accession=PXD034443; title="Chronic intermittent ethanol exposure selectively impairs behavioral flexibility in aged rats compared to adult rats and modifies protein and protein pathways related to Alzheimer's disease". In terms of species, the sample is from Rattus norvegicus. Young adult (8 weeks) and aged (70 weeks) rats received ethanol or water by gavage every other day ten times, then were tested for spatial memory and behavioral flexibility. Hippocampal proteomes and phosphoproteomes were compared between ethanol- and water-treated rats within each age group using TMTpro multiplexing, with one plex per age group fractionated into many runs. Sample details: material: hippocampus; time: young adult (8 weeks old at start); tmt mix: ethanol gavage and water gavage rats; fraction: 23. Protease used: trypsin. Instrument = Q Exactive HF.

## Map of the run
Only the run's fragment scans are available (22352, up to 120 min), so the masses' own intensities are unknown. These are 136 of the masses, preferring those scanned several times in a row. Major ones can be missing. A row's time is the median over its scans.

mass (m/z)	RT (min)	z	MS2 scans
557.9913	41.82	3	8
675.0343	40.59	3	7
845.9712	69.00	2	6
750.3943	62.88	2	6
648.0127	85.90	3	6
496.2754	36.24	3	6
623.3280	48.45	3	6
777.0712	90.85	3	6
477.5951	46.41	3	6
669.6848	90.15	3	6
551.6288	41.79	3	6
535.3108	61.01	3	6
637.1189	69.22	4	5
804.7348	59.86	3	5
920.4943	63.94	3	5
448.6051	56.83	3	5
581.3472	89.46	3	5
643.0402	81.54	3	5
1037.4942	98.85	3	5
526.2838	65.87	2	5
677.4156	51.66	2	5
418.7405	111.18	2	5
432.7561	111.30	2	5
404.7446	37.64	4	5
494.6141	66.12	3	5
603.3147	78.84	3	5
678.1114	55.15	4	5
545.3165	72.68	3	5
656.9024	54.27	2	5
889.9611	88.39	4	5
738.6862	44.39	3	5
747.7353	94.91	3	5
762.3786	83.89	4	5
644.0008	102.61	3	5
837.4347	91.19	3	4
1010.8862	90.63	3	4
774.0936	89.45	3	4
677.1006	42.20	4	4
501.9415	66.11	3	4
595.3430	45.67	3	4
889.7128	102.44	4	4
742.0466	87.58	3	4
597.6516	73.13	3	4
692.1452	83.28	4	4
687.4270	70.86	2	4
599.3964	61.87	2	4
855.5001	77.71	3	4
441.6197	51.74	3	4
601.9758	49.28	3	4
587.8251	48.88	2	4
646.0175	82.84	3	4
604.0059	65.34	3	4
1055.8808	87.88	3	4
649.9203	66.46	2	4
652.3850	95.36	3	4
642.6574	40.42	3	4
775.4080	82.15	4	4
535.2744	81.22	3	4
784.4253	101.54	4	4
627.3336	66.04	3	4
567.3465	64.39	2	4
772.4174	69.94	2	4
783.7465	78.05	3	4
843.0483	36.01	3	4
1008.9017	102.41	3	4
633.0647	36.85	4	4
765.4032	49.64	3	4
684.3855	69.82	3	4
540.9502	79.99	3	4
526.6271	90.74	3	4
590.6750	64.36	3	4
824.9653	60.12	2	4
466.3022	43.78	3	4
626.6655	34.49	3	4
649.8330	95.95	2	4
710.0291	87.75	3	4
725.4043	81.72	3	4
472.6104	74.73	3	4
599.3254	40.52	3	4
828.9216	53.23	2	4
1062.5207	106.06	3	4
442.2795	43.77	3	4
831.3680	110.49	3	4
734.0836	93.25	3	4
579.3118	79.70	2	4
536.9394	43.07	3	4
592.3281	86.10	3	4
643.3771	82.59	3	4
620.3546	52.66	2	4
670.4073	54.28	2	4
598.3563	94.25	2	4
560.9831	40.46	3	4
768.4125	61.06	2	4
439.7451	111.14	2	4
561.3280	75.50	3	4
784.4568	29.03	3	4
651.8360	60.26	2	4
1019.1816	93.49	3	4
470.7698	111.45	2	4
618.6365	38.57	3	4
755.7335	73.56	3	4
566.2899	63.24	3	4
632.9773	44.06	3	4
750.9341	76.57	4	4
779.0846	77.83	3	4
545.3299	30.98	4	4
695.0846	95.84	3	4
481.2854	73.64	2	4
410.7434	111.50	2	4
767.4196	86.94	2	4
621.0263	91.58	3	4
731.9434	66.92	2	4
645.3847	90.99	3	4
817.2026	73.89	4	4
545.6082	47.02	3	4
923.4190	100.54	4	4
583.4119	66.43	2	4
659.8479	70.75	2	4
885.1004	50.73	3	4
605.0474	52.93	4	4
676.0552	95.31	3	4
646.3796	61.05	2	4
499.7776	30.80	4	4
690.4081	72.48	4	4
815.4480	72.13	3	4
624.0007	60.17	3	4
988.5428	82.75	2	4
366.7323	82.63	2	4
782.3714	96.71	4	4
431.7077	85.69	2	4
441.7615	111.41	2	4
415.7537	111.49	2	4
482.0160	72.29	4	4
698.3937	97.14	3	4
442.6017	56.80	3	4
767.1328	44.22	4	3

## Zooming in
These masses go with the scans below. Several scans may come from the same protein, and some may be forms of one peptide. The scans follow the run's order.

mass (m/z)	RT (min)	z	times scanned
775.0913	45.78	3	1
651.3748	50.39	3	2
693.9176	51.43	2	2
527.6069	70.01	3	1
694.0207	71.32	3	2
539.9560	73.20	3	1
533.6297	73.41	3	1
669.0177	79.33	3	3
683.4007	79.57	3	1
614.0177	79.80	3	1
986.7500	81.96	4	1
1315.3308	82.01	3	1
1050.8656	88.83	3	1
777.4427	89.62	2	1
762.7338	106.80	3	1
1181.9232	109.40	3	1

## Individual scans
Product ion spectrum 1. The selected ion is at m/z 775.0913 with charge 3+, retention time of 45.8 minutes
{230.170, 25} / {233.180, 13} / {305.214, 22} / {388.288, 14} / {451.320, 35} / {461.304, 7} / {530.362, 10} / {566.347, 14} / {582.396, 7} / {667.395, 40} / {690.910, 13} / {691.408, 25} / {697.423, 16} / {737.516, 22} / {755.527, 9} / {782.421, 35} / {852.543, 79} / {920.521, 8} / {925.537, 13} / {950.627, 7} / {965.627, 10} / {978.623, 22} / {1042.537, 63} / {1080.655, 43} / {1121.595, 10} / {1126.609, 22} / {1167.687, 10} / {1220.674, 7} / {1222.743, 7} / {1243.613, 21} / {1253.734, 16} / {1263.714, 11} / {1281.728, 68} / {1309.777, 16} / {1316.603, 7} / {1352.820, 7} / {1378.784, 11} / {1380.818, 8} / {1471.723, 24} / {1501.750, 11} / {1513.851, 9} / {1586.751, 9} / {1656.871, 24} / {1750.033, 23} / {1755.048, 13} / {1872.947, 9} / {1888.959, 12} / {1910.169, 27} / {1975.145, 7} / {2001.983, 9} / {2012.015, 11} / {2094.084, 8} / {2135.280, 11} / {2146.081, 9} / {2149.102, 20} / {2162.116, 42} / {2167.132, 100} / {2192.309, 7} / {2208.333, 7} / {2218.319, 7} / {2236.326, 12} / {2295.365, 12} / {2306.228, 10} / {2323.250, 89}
Peptide: (tmtpro)-K(tmtpro)N(deam)IDSNPYDTDK(tmtpro) (prob. 99%)
Protein: Vesicle-fusing ATPase (Nsf, Q9QUL6)
Peak labels:
| m/z | ion |
|---|---|
| 2323.250 | precursor |
| 852.543 | b2 |
| 1281.728 | b6 |
| 1042.537 | y6 |
| 1080.655 | b4 |
| 667.395 | y3 |
| 782.421 | y4 |
| 451.320 | y1 |
| 1656.871 | b9 |
| 1471.723 | y10 |
| 305.214 | whole tag |
| 737.516 | b1 |
| 1243.613 | y8 |
| 1253.734 | a6 |
| 566.347 | y2 |
| 1263.714 | b6-H2O |
| 1378.784 | b7 |
| 965.627 | b3 |
| 1167.687 | b5 |
| 1872.947 | b11 |
| 1586.751 | y11 |

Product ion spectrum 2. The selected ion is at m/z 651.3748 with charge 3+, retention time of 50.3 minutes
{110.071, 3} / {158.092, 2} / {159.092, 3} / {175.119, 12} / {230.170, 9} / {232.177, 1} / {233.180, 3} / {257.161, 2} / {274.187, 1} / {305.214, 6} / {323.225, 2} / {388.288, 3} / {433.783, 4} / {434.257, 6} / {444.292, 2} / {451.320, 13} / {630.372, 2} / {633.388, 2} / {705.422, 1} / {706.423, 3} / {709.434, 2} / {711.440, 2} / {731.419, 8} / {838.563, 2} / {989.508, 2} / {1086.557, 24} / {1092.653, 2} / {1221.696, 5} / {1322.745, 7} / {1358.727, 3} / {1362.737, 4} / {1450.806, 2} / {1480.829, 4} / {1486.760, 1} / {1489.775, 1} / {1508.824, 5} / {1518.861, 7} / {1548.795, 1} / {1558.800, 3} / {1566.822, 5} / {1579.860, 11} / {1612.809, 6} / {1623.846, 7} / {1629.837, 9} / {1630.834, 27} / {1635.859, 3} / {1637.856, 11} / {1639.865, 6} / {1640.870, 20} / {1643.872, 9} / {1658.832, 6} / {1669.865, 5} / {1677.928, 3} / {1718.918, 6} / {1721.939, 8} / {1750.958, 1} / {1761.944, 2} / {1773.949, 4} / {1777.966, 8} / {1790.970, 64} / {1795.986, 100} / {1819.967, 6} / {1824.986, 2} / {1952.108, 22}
Peptide: (tmtpro)-EK(tmtpro)PEETWAVVR (prob. 99%)
Protein: Catenin alpha 3 (Ctnna3, A0A0G2JX81)
Peak labels:
| m/z | ion |
|---|---|
| 1086.557 | y9 |
| 1952.108 | precursor |
| 175.119 | y1 |
| 1579.860 | b8 |
| 731.419 | y6 |
| 1518.861 | y10 |
| 1322.745 | b6 |
| 305.214 | whole tag |
| 434.257 | b1 |
| 1508.824 | b7 |
| 1221.696 | b5 |
| 433.783 | b2++ |
| 1480.829 | a7 |
| 159.092 | immonium W |
| 838.563 | a2 |
| 257.161 | y2-NH3 |
| 630.372 | y5 |
| 1092.653 | b4 |
| 444.292 | y4 |
| 989.508 | y8 |
| 158.092 | y1-NH3 |
| 274.187 | y2 |

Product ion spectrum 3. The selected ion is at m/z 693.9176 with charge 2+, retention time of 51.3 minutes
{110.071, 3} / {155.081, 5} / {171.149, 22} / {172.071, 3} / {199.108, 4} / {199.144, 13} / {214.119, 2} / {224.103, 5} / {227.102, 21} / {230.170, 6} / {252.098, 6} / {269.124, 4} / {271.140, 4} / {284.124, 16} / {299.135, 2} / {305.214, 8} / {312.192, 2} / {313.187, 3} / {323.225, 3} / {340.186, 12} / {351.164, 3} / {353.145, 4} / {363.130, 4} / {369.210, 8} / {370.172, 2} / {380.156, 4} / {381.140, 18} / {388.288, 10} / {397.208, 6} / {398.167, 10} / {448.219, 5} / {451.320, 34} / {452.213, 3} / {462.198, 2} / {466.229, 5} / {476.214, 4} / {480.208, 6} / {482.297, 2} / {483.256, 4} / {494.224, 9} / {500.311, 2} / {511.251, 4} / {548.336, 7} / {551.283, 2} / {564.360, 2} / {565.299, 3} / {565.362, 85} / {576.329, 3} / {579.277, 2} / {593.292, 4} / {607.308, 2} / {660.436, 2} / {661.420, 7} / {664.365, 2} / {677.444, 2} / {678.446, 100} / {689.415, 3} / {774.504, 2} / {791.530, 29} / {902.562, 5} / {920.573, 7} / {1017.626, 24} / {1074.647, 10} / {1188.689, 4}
Peptide: VVNGPEILNK(tmtpro) (prob. 99%)
Protein: Vesicle-fusing ATPase (Nsf, Q9QUL6)
Peak labels:
| m/z | ion |
|---|---|
| 678.446 | y3 |
| 565.362 | y2 |
| 451.320 | y1 |
| 791.530 | y4 |
| 1017.626 | y6 |
| 171.149 | a2 |
| 227.102 | internal PE |
| 284.124 | internal GPE |
| 199.144 | b2 |
| 340.186 | internal PEI |
| 1074.647 | y7 |
| 398.167 | internal NGPE |
| 305.214 | whole tag |
| 548.336 | y2-NH3 |
| 920.573 | y5 |
| 661.420 | y3-NH3 |
| 397.208 | internal GPEI |
| 155.081 | internal GP |
| 902.562 | y5-H2O |
| 199.108 | internal PE-CO |
| 1188.689 | y8 |
| 269.124 | internal NGP |
| 271.140 | internal VNG |
| 313.187 | b3 |
| 172.071 | internal NG |
| 579.277 | b6-NH3 |
| 774.504 | y4-NH3 |
| 500.311 | y6-H2O++ |
| 214.119 | internal VN |
| 660.436 | y3-H2O |

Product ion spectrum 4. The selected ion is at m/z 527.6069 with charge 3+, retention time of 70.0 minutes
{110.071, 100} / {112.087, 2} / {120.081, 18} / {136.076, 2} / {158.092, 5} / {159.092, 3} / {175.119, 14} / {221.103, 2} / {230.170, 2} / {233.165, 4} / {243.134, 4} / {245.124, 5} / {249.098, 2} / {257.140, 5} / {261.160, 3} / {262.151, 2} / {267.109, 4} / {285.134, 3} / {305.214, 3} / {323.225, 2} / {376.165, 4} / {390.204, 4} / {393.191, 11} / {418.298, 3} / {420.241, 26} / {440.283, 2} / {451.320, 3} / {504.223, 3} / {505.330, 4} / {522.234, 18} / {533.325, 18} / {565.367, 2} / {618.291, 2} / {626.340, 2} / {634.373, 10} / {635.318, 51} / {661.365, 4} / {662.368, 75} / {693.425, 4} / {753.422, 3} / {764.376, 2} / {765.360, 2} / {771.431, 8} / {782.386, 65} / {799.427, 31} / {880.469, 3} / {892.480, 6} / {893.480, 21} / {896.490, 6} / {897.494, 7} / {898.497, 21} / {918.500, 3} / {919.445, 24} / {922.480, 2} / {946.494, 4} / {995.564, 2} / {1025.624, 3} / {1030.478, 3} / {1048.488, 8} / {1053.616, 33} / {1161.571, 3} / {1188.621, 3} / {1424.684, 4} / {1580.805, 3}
Peptide: (tmtpro)-DIEHFLEMSR (prob. 99%)
Protein: a variant or close relative of Striatin-interacting protein 1 (Strip1, G3V8E2)
Peak labels:
| m/z | ion |
|---|---|
| 110.071 | immonium H |
| 662.368 | b3 |
| 782.386 | y6 |
| 635.318 | y5 |
| 799.427 | b4 |
| 420.241 | b1 |
| 919.445 | y7 |
| 533.325 | b2 |
| 522.234 | y4 |
| 120.081 | immonium F |
| 175.119 | y1 |
| 393.191 | y3 |
| 634.373 | a3 |
| 1048.488 | y8 |
| 771.431 | a4 |
| 158.092 | y1-NH3 |
| 245.124 | y2-NH3 |
| 257.140 | internal HF-CO |
| 946.494 | b5 |
| 390.204 | internal FLE |
| 505.330 | a2 |
| 243.134 | internal IE |
| 376.165 | y3-NH3 |
| 233.165 | internal FL-CO |
| 267.109 | internal EH |
| 285.134 | internal HF |
| 261.160 | internal FL |
| 1580.805 | precursor |
| 918.500 | a5 |
| 1030.478 | y8-H2O |
| 504.223 | y4-H2O |
| 1188.621 | b7 |
| 1161.571 | y9 |
| 305.214 | whole tag |
| 262.151 | y2 |
| 249.098 | internal EH-H2O |
| 765.360 | y6-NH3 |
| 764.376 | y6-H2O |
| 112.087 | immonium R-NH3 |
| 618.291 | y5-NH3 |

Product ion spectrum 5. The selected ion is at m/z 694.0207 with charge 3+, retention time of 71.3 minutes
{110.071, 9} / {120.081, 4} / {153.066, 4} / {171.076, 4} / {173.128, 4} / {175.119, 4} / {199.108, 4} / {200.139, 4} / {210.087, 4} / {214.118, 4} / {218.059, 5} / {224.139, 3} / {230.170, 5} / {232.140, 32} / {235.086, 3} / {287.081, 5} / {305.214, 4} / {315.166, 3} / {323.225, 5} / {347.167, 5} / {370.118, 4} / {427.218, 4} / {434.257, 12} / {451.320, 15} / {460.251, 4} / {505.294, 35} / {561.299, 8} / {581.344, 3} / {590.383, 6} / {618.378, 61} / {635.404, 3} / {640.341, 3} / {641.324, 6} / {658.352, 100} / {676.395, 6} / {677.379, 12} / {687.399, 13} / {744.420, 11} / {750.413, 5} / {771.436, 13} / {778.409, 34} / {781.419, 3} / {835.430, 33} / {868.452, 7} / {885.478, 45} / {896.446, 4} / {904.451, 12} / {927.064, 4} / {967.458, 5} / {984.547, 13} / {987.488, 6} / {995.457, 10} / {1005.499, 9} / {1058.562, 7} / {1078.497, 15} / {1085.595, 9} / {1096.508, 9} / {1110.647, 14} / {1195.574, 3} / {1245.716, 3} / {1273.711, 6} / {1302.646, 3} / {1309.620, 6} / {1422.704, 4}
Peptide: (tmtpro)-EALC(cam)GC(cam)TVNIPTIDGR (prob. 99%)
Protein: DnaJ heat shock protein family (Hsp40) member B5 (Dnajb5, A0A0G2K9H9)
Peak labels:
| m/z | ion |
|---|---|
| 658.352 | y6 |
| 618.378 | b3 |
| 885.478 | y8 |
| 505.294 | b2 |
| 778.409 | b4 |
| 835.430 | b5 |
| 232.140 | y2 |
| 1078.497 | b7-H2O |
| 984.547 | y9 |
| 771.436 | y7 |
| 434.257 | b1 |
| 995.457 | b6 |
| 1085.595 | y10 |
| 1096.508 | b7 |
| 561.299 | y5 |
| 868.452 | y8-NH3 |
| 641.324 | y6-NH3 |
| 1309.620 | b9 |
| 590.383 | a3 |
| 750.413 | a4 |
| 218.059 | internal C(cam)G |
| 347.167 | y3 |
| 175.119 | y1 |
| 305.214 | whole tag |
| 460.251 | y4 |
| 1422.704 | b10 |
| 427.218 | internal PTID |
| 199.108 | internal PT |
| 214.118 | internal VN |
| 640.341 | y6-H2O |
| 1302.646 | y12 |
| 1195.574 | b8 |
| 315.166 | internal TVN |

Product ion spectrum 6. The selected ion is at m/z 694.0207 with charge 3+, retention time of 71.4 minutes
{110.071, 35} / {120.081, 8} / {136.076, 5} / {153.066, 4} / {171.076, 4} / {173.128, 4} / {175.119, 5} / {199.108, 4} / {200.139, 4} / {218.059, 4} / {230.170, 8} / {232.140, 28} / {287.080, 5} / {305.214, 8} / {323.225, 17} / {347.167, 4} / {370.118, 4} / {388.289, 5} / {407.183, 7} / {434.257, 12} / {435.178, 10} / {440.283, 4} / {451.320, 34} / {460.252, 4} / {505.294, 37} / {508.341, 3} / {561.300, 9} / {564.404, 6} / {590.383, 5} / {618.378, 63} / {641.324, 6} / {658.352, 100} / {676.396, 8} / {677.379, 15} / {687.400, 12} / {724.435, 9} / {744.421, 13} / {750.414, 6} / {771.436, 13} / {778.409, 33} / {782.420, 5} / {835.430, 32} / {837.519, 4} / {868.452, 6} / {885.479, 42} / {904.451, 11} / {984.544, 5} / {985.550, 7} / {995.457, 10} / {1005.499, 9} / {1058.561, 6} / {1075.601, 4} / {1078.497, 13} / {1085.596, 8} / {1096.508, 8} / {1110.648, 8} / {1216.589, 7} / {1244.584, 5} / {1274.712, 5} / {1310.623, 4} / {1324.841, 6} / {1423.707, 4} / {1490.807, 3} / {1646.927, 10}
The same precursor as scan 5 and at about the same time. The peaks in common include scan 5's y3, y4, y5, y6, y7, y8, y9 and y10.
Peptide: (tmtpro)-EALC(cam)GC(cam)TVNIPTIDGR (prob. 99%)
Protein: DnaJ heat shock protein family (Hsp40) member B5 (Dnajb5, A0A0G2K9H9)
Peak labels:
| m/z | ion |
|---|---|
| 658.352 | y6 |
| 618.378 | b3 |
| 885.479 | y8 |
| 505.294 | b2 |
| 778.409 | b4 |
| 835.430 | b5 |
| 232.140 | y2 |
| 771.436 | y7 |
| 1078.497 | b7-H2O |
| 434.257 | b1 |
| 995.457 | b6 |
| 561.300 | y5 |
| 1085.596 | y10 |
| 305.214 | whole tag |
| 1096.508 | b7 |
| 868.452 | y8-NH3 |
| 641.324 | y6-NH3 |
| 750.414 | a4 |
| 175.119 | y1 |
| 590.383 | a3 |
| 984.544 | y9 |
| 347.167 | y3 |
| 218.059 | internal C(cam)G |
| 199.108 | internal PT |
| 460.252 | y4 |

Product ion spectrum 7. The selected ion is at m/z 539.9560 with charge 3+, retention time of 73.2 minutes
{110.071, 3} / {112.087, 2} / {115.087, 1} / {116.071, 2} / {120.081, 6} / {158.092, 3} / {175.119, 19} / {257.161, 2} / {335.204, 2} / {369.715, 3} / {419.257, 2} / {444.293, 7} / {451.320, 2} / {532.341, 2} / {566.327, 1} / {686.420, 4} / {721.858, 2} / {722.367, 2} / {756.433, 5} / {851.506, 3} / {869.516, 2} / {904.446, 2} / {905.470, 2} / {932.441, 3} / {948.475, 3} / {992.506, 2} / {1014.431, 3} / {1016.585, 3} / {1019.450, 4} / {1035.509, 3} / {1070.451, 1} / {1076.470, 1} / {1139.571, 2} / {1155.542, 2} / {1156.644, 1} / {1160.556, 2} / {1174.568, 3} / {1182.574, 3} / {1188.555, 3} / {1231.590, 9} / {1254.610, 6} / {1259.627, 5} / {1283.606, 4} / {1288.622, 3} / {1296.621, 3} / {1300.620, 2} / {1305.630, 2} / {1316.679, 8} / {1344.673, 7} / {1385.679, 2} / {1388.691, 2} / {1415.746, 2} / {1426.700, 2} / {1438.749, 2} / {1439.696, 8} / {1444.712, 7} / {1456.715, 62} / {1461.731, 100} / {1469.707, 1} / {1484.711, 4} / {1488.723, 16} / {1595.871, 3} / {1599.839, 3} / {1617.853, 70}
Peptide: (tmtpro)-NFSGAELEGLVR with a sodium ion in place of a proton (+21.982 Da); the site is not settled (prob. 90%)
Protein: Vesicle-fusing ATPase (Nsf, Q9QUL6)
Peak labels:
| m/z | ion |
|---|---|
| 1617.853 | precursor |
| 175.119 | y1 |
| 1231.590 | b9 |
| 1316.679 | a10 |
| 444.293 | y4 |
| 1344.673 | b10 |
| 120.081 | immonium F |
| 686.420 | y6 |
| 1035.509 | y10-NH3 |
| 1174.568 | b8 |
| 948.475 | y9-NH3 |
| 1182.574 | y11-NH3 |
| 158.092 | y1-NH3 |
| 932.441 | b6 |
| 419.257 | b1 |
| 904.446 | a6 |
| 257.161 | y2-NH3 |
| 335.204 | y6-NH3++ |
| 112.087 | immonium R-NH3 |
| 566.327 | b2 |

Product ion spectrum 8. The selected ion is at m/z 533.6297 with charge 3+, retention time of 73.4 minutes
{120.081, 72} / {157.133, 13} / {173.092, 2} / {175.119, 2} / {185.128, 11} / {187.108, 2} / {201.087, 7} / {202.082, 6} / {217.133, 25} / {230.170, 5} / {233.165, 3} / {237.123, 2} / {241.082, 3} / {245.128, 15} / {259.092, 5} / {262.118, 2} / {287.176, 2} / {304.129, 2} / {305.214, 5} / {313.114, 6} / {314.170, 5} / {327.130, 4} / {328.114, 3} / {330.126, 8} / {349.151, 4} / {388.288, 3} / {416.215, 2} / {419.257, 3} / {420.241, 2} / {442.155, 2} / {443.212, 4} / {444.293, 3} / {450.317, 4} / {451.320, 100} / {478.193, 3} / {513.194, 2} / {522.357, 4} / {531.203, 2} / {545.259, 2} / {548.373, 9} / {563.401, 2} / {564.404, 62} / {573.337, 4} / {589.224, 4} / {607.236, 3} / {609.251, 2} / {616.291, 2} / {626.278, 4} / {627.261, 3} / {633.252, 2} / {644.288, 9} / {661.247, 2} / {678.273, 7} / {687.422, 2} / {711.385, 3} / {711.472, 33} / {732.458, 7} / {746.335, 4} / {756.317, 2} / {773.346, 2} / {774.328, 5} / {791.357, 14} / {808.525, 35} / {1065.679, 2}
Peptide: IAEESNFPFIK(tmtpro) (prob. 99%)
Protein: Vesicle-fusing ATPase (Nsf, Q9QUL6)
Peak labels:
| m/z | ion |
|---|---|
| 451.320 | y1 |
| 120.081 | immonium F |
| 564.404 | y2 |
| 808.525 | y4 |
| 711.472 | y3 |
| 217.133 | internal FP-CO |
| 245.128 | internal FP |
| 791.357 | b7 |
| 157.133 | a2 |
| 185.128 | b2 |
| 644.288 | b6 |
| 201.087 | internal AE |
| 202.082 | internal SN |
| 305.214 | whole tag |
| 259.092 | internal EE |
| 314.170 | b3 |
| 774.328 | b7-NH3 |
| 349.151 | internal SNF |
| 443.212 | b4 |
| 626.278 | b6-H2O |
| 241.082 | internal EE-H2O |
| 627.261 | b6-NH3 |
| 478.193 | internal ESNF |
| 173.092 | internal AE-CO |
| 262.118 | internal NF |
| 773.346 | b7-H2O |
| 616.291 | a6 |

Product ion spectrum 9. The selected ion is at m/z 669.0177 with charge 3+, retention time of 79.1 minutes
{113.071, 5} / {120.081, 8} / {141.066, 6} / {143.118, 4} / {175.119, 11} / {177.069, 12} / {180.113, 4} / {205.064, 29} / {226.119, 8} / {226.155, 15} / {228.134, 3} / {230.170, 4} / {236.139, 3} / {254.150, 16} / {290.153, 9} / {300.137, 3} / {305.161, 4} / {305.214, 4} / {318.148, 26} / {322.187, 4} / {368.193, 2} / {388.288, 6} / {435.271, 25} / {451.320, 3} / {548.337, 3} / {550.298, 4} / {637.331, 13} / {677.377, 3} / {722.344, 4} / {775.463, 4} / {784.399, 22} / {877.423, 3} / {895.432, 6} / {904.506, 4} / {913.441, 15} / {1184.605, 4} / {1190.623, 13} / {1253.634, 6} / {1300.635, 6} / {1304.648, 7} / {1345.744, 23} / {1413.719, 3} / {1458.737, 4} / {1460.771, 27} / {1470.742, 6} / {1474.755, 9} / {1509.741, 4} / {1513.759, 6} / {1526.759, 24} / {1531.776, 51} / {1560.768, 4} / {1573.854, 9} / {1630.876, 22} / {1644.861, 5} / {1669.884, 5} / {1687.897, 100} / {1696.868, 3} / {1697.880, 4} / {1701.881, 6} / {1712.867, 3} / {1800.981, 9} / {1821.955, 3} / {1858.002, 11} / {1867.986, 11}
Peptide: M(ox)GIGGLDK(tmtpro)EFSDIFR (prob. 99%)
Protein: Vesicle-fusing ATPase (Nsf, Q9QUL6)
Peak labels:
| m/z | ion |
|---|---|
| 1687.897 | y12 |
| 205.064 | b2 |
| 1460.771 | y9 |
| 318.148 | b3 |
| 435.271 | y3 |
| 1345.744 | y8 |
| 784.399 | y6 |
| 1630.876 | y11 |
| 254.150 | b3-CH4SO |
| 913.441 | y7 |
| 637.331 | y5 |
| 177.069 | a2 |
| 175.119 | y1 |
| 1858.002 | y14 |
| 1800.981 | y13 |
| 290.153 | a3 |
| 1573.854 | y10 |
| 120.081 | immonium F |
| 141.066 | b2-CH4SO |
| 895.432 | y7-H2O |
| 1669.884 | y12-H2O |
| 550.298 | y4 |
| 305.214 | whole tag |
| 322.187 | y2 |
| 305.161 | y2-NH3 |
| 548.337 | internal DK(tmtpro) |
| 677.377 | internal DK(tmtpro)E |
| 300.137 | b3-H2O |
| 228.134 | internal GIG |
| 368.193 | b5-CH4SO |

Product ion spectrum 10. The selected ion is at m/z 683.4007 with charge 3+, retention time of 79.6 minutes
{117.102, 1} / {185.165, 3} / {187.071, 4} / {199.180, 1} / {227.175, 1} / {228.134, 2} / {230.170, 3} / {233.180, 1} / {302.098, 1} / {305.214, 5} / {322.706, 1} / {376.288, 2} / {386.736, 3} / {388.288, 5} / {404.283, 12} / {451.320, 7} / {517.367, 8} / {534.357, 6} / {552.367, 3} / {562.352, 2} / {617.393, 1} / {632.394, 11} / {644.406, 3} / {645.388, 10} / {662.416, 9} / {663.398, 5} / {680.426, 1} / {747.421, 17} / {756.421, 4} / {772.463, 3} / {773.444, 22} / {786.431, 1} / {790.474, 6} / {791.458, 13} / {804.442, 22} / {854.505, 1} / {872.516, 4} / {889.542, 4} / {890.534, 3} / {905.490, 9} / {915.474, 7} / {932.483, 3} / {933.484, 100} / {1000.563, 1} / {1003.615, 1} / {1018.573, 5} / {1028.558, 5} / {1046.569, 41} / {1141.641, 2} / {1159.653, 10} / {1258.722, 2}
Peptide: no peptide assigned

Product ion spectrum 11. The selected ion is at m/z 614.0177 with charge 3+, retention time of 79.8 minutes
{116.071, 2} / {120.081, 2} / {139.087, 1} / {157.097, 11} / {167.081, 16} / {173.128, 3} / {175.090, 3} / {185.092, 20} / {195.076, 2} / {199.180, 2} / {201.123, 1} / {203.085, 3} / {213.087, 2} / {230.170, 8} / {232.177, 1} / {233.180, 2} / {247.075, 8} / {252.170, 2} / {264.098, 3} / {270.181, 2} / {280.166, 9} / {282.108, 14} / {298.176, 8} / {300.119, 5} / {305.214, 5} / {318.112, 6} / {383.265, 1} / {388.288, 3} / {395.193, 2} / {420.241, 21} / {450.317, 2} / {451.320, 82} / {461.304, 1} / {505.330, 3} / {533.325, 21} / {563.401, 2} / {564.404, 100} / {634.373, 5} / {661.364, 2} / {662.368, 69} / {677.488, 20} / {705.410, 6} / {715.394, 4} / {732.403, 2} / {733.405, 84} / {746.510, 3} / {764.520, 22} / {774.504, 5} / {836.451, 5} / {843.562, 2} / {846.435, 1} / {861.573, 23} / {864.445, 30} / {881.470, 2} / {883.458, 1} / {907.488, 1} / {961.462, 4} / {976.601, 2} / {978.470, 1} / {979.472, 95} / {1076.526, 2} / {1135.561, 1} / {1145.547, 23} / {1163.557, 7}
Peptide: (tmtpro)-DIEAMDPSILK(tmtpro) (prob. 99%)
Protein: Vesicle-fusing ATPase (Nsf, Q9QUL6)
Peak labels:
| m/z | ion |
|---|---|
| 564.404 | y2 |
| 979.472 | b6 |
| 733.405 | b4 |
| 451.320 | y1 |
| 662.368 | b3 |
| 864.445 | b5 |
| 1145.547 | b8-H2O |
| 861.573 | y5 |
| 764.520 | y4 |
| 533.325 | b2 |
| 420.241 | b1 |
| 185.092 | internal PS |
| 677.488 | y3 |
| 167.081 | internal PS-H2O |
| 282.108 | internal DPS-H2O |
| 157.097 | internal PS-CO |
| 280.166 | internal PSI-H2O |
| 247.075 | internal MD |
| 298.176 | internal PSI |
| 1163.557 | b8 |
| 318.112 | internal AMD |
| 705.410 | a4 |
| 634.373 | a3 |
| 305.214 | whole tag |
| 836.451 | a5 |
| 300.119 | internal DPS |
| 961.462 | b6-H2O |
| 715.394 | b4-H2O |
| 175.090 | internal AM-CO |
| 173.128 | internal SI-CO |
| 505.330 | a2 |
| 203.085 | internal AM |
| 746.510 | y4-H2O |
| 213.087 | internal DP |
| 843.562 | y5-H2O |
| 976.601 | y6 |
| 1076.526 | b7 |
| 846.435 | b5-H2O |
| 201.123 | internal SI |
| 1135.561 | a8 |

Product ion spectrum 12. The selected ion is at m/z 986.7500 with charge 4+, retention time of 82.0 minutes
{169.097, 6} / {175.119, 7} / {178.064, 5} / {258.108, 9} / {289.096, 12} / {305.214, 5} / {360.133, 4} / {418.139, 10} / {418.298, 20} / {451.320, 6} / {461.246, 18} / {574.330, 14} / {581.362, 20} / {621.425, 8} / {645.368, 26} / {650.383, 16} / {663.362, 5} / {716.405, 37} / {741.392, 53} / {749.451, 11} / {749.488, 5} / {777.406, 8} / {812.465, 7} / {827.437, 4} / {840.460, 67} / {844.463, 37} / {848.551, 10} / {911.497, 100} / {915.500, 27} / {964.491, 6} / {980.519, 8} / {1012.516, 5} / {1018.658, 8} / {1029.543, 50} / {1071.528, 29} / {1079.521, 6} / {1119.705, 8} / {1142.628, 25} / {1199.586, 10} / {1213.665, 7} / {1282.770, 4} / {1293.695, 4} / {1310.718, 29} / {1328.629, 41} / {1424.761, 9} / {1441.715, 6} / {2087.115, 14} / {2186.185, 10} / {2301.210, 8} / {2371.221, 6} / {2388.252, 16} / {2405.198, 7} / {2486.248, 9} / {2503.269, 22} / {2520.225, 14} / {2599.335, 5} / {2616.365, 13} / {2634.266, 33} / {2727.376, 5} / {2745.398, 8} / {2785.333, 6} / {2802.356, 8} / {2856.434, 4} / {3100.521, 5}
Peptide: (tmtpro)-IYC(cam)VAC(cam)QELDSDVDK(tmtpro)DNPALNAQAALSQAR (prob. 99%)
Protein: Mammary tumor virus receptor 2, isoform CRA_a (Znrd2, A6HZ96)
Peak labels:
| m/z | ion |
|---|---|
| 911.497 | b5 |
| 840.460 | b4 |
| 741.392 | b3 |
| 1029.543 | y10 |
| 1328.629 | b8 |
| 716.405 | y7 |
| 844.463 | y8 |
| 2634.266 | b17 |
| 1310.718 | y13 |
| 1071.528 | b6 |
| 915.500 | y9 |
| 645.368 | y6 |
| 1142.628 | y11 |
| 2503.269 | y21 |
| 418.298 | b1 |
| 581.362 | b2 |
| 461.246 | y4 |
| 2388.252 | y20 |
| 2520.225 | b16 |
| 2087.115 | y17 |
| 574.330 | y5 |
| 2616.365 | y22 |
| 289.096 | internal C(cam)Q |
| 418.139 | internal C(cam)QE |
| 2186.185 | y18 |
| 1199.586 | b7 |
| 258.108 | internal QE |
| 1424.761 | y14 |
| 2486.248 | y21-NH3 |
| 2802.356 | b19 |
| 2301.210 | y19 |
| 2745.398 | y23 |
| 777.406 | internal DK(tmtpro)DN |
| 812.465 | a4 |
| 175.119 | y1 |
| 1213.665 | y12 |
| 2405.198 | b15 |
| 169.097 | internal PA |
| 2785.333 | b19-NH3 |
| 1441.715 | b9 |
| 2371.221 | y20-NH3 |
| 305.214 | whole tag |
| 1012.516 | y10-NH3 |
| 2599.335 | y22-NH3 |
| 663.362 | internal DK(tmtpro)D |
| 3100.521 | b22 |
| 2727.376 | y23-H2O |
| 2856.434 | y24-NH3 |
| 360.133 | internal AC(cam)Q |
| 827.437 | y8-NH3 |
| 1293.695 | y13-NH3 |

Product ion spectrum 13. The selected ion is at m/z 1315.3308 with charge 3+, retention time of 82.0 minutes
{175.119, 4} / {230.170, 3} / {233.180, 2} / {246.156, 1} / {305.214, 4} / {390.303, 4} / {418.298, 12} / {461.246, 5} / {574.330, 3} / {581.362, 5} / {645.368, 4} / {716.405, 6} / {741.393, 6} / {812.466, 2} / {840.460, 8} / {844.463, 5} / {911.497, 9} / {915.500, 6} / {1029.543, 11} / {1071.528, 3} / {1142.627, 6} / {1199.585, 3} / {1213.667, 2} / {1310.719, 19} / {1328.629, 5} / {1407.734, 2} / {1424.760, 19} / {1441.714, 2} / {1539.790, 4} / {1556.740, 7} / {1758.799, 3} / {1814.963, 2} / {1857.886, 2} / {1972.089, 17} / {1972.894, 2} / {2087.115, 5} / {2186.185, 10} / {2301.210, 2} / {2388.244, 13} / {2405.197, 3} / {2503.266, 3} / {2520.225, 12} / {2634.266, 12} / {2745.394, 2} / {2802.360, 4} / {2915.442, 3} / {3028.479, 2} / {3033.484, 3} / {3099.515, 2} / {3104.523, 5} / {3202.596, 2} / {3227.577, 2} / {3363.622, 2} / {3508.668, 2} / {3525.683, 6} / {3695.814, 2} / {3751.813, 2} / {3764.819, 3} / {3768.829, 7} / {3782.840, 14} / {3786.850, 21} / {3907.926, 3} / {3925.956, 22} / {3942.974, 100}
Same neutral mass as scan 12, at another charge and at about the same time. Shared peaks include that scan's y13, y14, y17, y18, y19, y20, y21 and y23.
Peptide: (tmtpro)-IYC(cam)VAC(cam)QELDSDVDK(tmtpro)DNPALNAQAALSQAR (prob. 99%)
Protein: Mammary tumor virus receptor 2, isoform CRA_a (Znrd2, A6HZ96)
Peak labels:
| m/z | ion |
|---|---|
| 1310.719 | y13 |
| 1424.760 | y14 |
| 1972.089 | y16 |
| 2388.244 | y20 |
| 2520.225 | b16 |
| 418.298 | b1 |
| 2634.266 | b17 |
| 1029.543 | y10 |
| 2186.185 | y18 |
| 911.497 | b5 |
| 840.460 | b4 |
| 1556.740 | b10 |
| 741.393 | b3 |
| 915.500 | y9 |
| 1142.627 | y11 |
| 716.405 | y7 |
| 581.362 | b2 |
| 1328.629 | b8 |
| 844.463 | y8 |
| 2087.115 | y17 |
| 3104.523 | y26 |
| 461.246 | y4 |
| 645.368 | y6 |
| 2802.360 | b19 |
| 1539.790 | y15 |
| 390.303 | a1 |
| 305.214 | whole tag |
| 175.119 | y1 |
| 1071.528 | b6 |
| 2503.266 | y21 |
| 2405.197 | b15 |
| 574.330 | y5 |
| 3033.484 | y25 |
| 2915.442 | b20 |
| 1758.799 | b12 |
| 1199.585 | b7 |
| 3363.622 | y28 |
| 1441.714 | b9 |
| 1972.894 | b14 |
| 1213.667 | y12 |
| 812.466 | a4 |
| 2745.394 | y23 |
| 1407.734 | y14-NH3 |
| 2301.210 | y19 |
| 3508.668 | y29-H2O |
| 246.156 | y2 |

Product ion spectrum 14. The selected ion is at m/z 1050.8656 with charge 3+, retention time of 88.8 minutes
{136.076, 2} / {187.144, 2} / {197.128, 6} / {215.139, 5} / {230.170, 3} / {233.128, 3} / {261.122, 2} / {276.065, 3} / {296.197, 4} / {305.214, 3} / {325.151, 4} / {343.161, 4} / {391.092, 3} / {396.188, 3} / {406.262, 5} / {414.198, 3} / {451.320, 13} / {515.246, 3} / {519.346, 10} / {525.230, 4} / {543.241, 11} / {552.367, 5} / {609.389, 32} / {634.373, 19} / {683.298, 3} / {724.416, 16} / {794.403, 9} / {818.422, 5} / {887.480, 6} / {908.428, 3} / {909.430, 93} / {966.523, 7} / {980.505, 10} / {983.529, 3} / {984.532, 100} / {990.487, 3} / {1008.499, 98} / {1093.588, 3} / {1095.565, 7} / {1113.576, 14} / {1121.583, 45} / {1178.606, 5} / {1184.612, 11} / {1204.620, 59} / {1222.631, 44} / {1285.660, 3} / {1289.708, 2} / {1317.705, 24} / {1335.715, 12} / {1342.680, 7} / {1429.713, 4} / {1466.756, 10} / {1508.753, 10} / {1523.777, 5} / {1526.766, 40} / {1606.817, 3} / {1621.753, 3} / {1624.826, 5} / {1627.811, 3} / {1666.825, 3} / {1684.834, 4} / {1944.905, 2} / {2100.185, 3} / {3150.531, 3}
Peptide: (tmtpro)-TIDC(cam)DVITLMGTPSGTAEPYDGTK(tmtpro) (prob. 99%)
Protein: BSD domain containing 1 (Bsdc1, A0A8I6AS17)
Peak labels:
| m/z | ion |
|---|---|
| 984.532 | y6 |
| 1008.499 | b6 |
| 909.430 | b5 |
| 1204.620 | b8-H2O |
| 1121.583 | b7 |
| 1222.631 | b8 |
| 1526.766 | y12 |
| 609.389 | y3 |
| 1317.705 | b9-H2O |
| 634.373 | b3 |
| 724.416 | y4 |
| 1113.576 | y7 |
| 451.320 | y1 |
| 1335.715 | b9 |
| 543.241 | internal PSGTAE |
| 1184.612 | y8 |
| 1466.756 | b10 |
| 1508.753 | y12-H2O |
| 980.505 | a6 |
| 519.346 | b2 |
| 794.403 | b4 |
| 1095.565 | y7-H2O |
| 1342.680 | y10 |
| 966.523 | y6-H2O |
| 887.480 | y5 |
| 197.128 | internal IT-H2O |
| 1523.777 | b11 |
| 1624.826 | b12 |
| 406.262 | b1 |
| 215.139 | internal IT |
| 552.367 | y2 |
| 343.161 | internal GTPS |
| 1684.834 | y14 |
| 1429.713 | y11 |
| 1666.825 | y14-H2O |
| 1606.817 | b12-H2O |
| 233.128 | internal PY-CO |
| 391.092 | internal DC(cam)D |
| 1285.660 | y9 |
| 276.065 | internal DC(cam) |
| 305.214 | whole tag |
| 1093.588 | a7 |
| 1627.811 | y13 |
| 990.487 | b6-H2O |
| 414.198 | internal PSGTA |
| 187.144 | internal IT-CO |
| 136.076 | immonium Y |
| 261.122 | internal PY |

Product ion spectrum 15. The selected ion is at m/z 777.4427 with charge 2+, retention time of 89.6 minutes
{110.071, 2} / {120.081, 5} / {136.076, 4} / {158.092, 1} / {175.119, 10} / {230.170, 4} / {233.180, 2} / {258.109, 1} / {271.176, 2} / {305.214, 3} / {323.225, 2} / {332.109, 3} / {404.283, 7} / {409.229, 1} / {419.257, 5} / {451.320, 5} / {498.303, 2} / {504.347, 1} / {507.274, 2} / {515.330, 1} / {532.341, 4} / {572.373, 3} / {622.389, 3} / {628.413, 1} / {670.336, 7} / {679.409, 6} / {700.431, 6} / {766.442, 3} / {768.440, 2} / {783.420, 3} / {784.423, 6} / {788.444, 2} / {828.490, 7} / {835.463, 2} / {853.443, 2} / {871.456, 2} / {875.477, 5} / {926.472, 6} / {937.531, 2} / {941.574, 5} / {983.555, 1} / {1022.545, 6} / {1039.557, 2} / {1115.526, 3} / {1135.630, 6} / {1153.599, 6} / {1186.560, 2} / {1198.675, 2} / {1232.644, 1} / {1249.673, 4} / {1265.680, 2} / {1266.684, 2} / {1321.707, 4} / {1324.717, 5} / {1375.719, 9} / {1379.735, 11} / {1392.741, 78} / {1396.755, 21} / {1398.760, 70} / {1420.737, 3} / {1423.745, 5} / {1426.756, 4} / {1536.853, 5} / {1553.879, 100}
Peptide: (tmtpro)-NLFSC(cam)INLLR (prob. 99%)
Protein: Striatin-interacting protein 1 (Strip1, G3V8E2)
Peak labels:
| m/z | ion |
|---|---|
| 1553.879 | precursor |
| 175.119 | y1 |
| 1022.545 | y8 |
| 679.409 | b3 |
| 926.472 | b5 |
| 1135.630 | y9 |
| 1153.599 | b7 |
| 419.257 | b1 |
| 875.477 | y7 |
| 120.081 | immonium F |
| 532.341 | b2 |
| 305.214 | whole tag |
| 766.442 | b4 |
| 1039.557 | b6 |
| 1266.684 | b8 |
| 768.440 | precursor-H2O++ |
| 788.444 | y6 |
| 271.176 | y2-NH3 |
| 498.303 | y4-NH3 |
| 504.347 | a2 |
| 628.413 | y5 |
| 158.092 | y1-NH3 |
| 515.330 | y4 |

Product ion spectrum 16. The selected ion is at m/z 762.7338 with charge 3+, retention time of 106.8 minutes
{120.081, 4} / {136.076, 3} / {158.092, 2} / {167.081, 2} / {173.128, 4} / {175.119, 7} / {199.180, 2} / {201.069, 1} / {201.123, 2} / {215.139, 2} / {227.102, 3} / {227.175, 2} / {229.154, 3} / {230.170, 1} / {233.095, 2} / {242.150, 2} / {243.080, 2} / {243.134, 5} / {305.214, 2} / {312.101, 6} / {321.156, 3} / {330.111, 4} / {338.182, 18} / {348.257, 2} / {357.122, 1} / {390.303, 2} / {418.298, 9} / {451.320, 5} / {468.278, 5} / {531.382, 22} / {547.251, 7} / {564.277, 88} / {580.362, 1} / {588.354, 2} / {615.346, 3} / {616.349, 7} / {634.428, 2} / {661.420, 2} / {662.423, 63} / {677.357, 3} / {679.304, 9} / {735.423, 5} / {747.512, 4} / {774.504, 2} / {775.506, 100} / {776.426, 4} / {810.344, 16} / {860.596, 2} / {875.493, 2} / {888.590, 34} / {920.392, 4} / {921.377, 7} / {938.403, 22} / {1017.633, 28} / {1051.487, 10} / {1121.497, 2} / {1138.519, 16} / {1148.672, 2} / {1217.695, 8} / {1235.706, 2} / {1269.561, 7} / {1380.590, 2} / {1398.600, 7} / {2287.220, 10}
Peptide: (tmtpro)-LLMLIEMSLQMDPEYR (prob. 99%)
Protein: Vesicle-fusing ATPase (Nsf, Q9QUL6)
Peak labels:
| m/z | ion |
|---|---|
| 775.506 | b4 |
| 564.277 | y4 |
| 662.423 | b3 |
| 888.590 | b5 |
| 1017.633 | b6 |
| 938.403 | y7 |
| 531.382 | b2 |
| 338.182 | y2 |
| 810.344 | y6 |
| 1138.519 | y9 |
| 1051.487 | y8 |
| 418.298 | b1 |
| 679.304 | y5 |
| 1217.695 | b8-H2O |
| 1269.561 | y10 |
| 175.119 | y1 |
| 921.377 | y7-NH3 |
| 1398.600 | y11 |
| 547.251 | y4-NH3 |
| 243.134 | internal IE |
| 920.392 | y7-H2O |
| 747.512 | a4 |
| 173.128 | internal SL-CO |
| 227.102 | internal PE |
| 136.076 | immonium Y |
| 321.156 | y2-NH3 |
| 305.214 | whole tag |
| 201.123 | internal SL |
| 634.428 | a3 |
| 242.150 | internal LQ |
| 1148.672 | b7 |
| 1380.590 | y11-H2O |
| 860.596 | a5 |
| 199.180 | internal LI-CO |
| 390.303 | a1 |
| 215.139 | internal IE-CO |
| 227.175 | internal LI |
| 1121.497 | y9-NH3 |
| 158.092 | y1-NH3 |
| 1235.706 | b8 |

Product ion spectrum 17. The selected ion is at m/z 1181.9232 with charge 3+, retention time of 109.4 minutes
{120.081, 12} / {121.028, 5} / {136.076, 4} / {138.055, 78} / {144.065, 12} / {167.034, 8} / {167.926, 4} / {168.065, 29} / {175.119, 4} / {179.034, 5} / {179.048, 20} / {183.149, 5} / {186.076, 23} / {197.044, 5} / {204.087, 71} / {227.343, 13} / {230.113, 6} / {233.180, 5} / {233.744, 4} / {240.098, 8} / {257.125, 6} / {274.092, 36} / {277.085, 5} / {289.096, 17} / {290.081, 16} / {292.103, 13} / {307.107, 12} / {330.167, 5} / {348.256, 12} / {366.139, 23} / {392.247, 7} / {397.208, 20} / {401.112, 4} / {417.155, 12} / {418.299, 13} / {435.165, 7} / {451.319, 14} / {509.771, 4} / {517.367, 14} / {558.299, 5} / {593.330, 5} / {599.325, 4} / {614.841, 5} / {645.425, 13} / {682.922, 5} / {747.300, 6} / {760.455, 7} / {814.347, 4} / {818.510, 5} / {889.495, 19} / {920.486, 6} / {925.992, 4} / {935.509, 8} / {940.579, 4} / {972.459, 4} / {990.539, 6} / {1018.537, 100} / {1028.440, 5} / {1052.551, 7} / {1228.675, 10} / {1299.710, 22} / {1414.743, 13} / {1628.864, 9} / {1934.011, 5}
Peptide: no reliable match

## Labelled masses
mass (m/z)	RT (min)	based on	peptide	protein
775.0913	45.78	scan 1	(tmtpro)-K(tmtpro)N(deam)IDSNPYDTDK(tmtpro)	Nsf
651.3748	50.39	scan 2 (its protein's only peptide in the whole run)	(tmtpro)-EK(tmtpro)PEETWAVVR	Ctnna3 (rests on one peptide)
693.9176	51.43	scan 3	VVNGPEILNK(tmtpro)	Nsf
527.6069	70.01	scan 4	(tmtpro)-DIEHFLEMSR	a variant or close relative of Strip1
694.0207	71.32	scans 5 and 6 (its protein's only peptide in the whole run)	(tmtpro)-EALC(cam)GC(cam)TVNIPTIDGR	Dnajb5 (rests on one peptide)
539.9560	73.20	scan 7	(tmtpro)-NFSGAELEGLVR and a sodium ion in place of a proton (+21.982 Da), position not fixed by the fragments	Nsf
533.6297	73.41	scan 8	IAEESNFPFIK(tmtpro)	Nsf
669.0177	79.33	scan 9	M(ox)GIGGLDK(tmtpro)EFSDIFR	Nsf
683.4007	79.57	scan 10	unlabelled	-
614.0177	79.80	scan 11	(tmtpro)-DIEAMDPSILK(tmtpro)	Nsf
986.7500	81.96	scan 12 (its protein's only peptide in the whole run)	(tmtpro)-IYC(cam)VAC(cam)QELDSDVDK(tmtpro)DNPALNAQAALSQAR	Znrd2 (rests on one peptide)
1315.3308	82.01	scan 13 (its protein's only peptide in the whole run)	(tmtpro)-IYC(cam)VAC(cam)QELDSDVDK(tmtpro)DNPALNAQAALSQAR	Znrd2 (rests on one peptide)
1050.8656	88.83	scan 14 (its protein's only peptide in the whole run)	(tmtpro)-TIDC(cam)DVITLMGTPSGTAEPYDGTK(tmtpro)	Bsdc1 (rests on one peptide)
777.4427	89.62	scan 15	(tmtpro)-NLFSC(cam)INLLR	Strip1
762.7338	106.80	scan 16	(tmtpro)-LLMLIEMSLQMDPEYR	Nsf
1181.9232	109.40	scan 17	unlabelled	-

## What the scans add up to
- Scans 1, 3, 7, 8, 9, 11 and 16: 7 peptides of Vesicle-fusing ATPase (Nsf, Q9QUL6). These scans cover residues 105-116, 151-161, 218-232, 284-293, 435-446, 556-566 and 710-725 of its 744 residues.
- Scans 4 and 15: 2 peptides of Striatin-interacting protein 1 (Strip1, G3V8E2) or of its close relatives.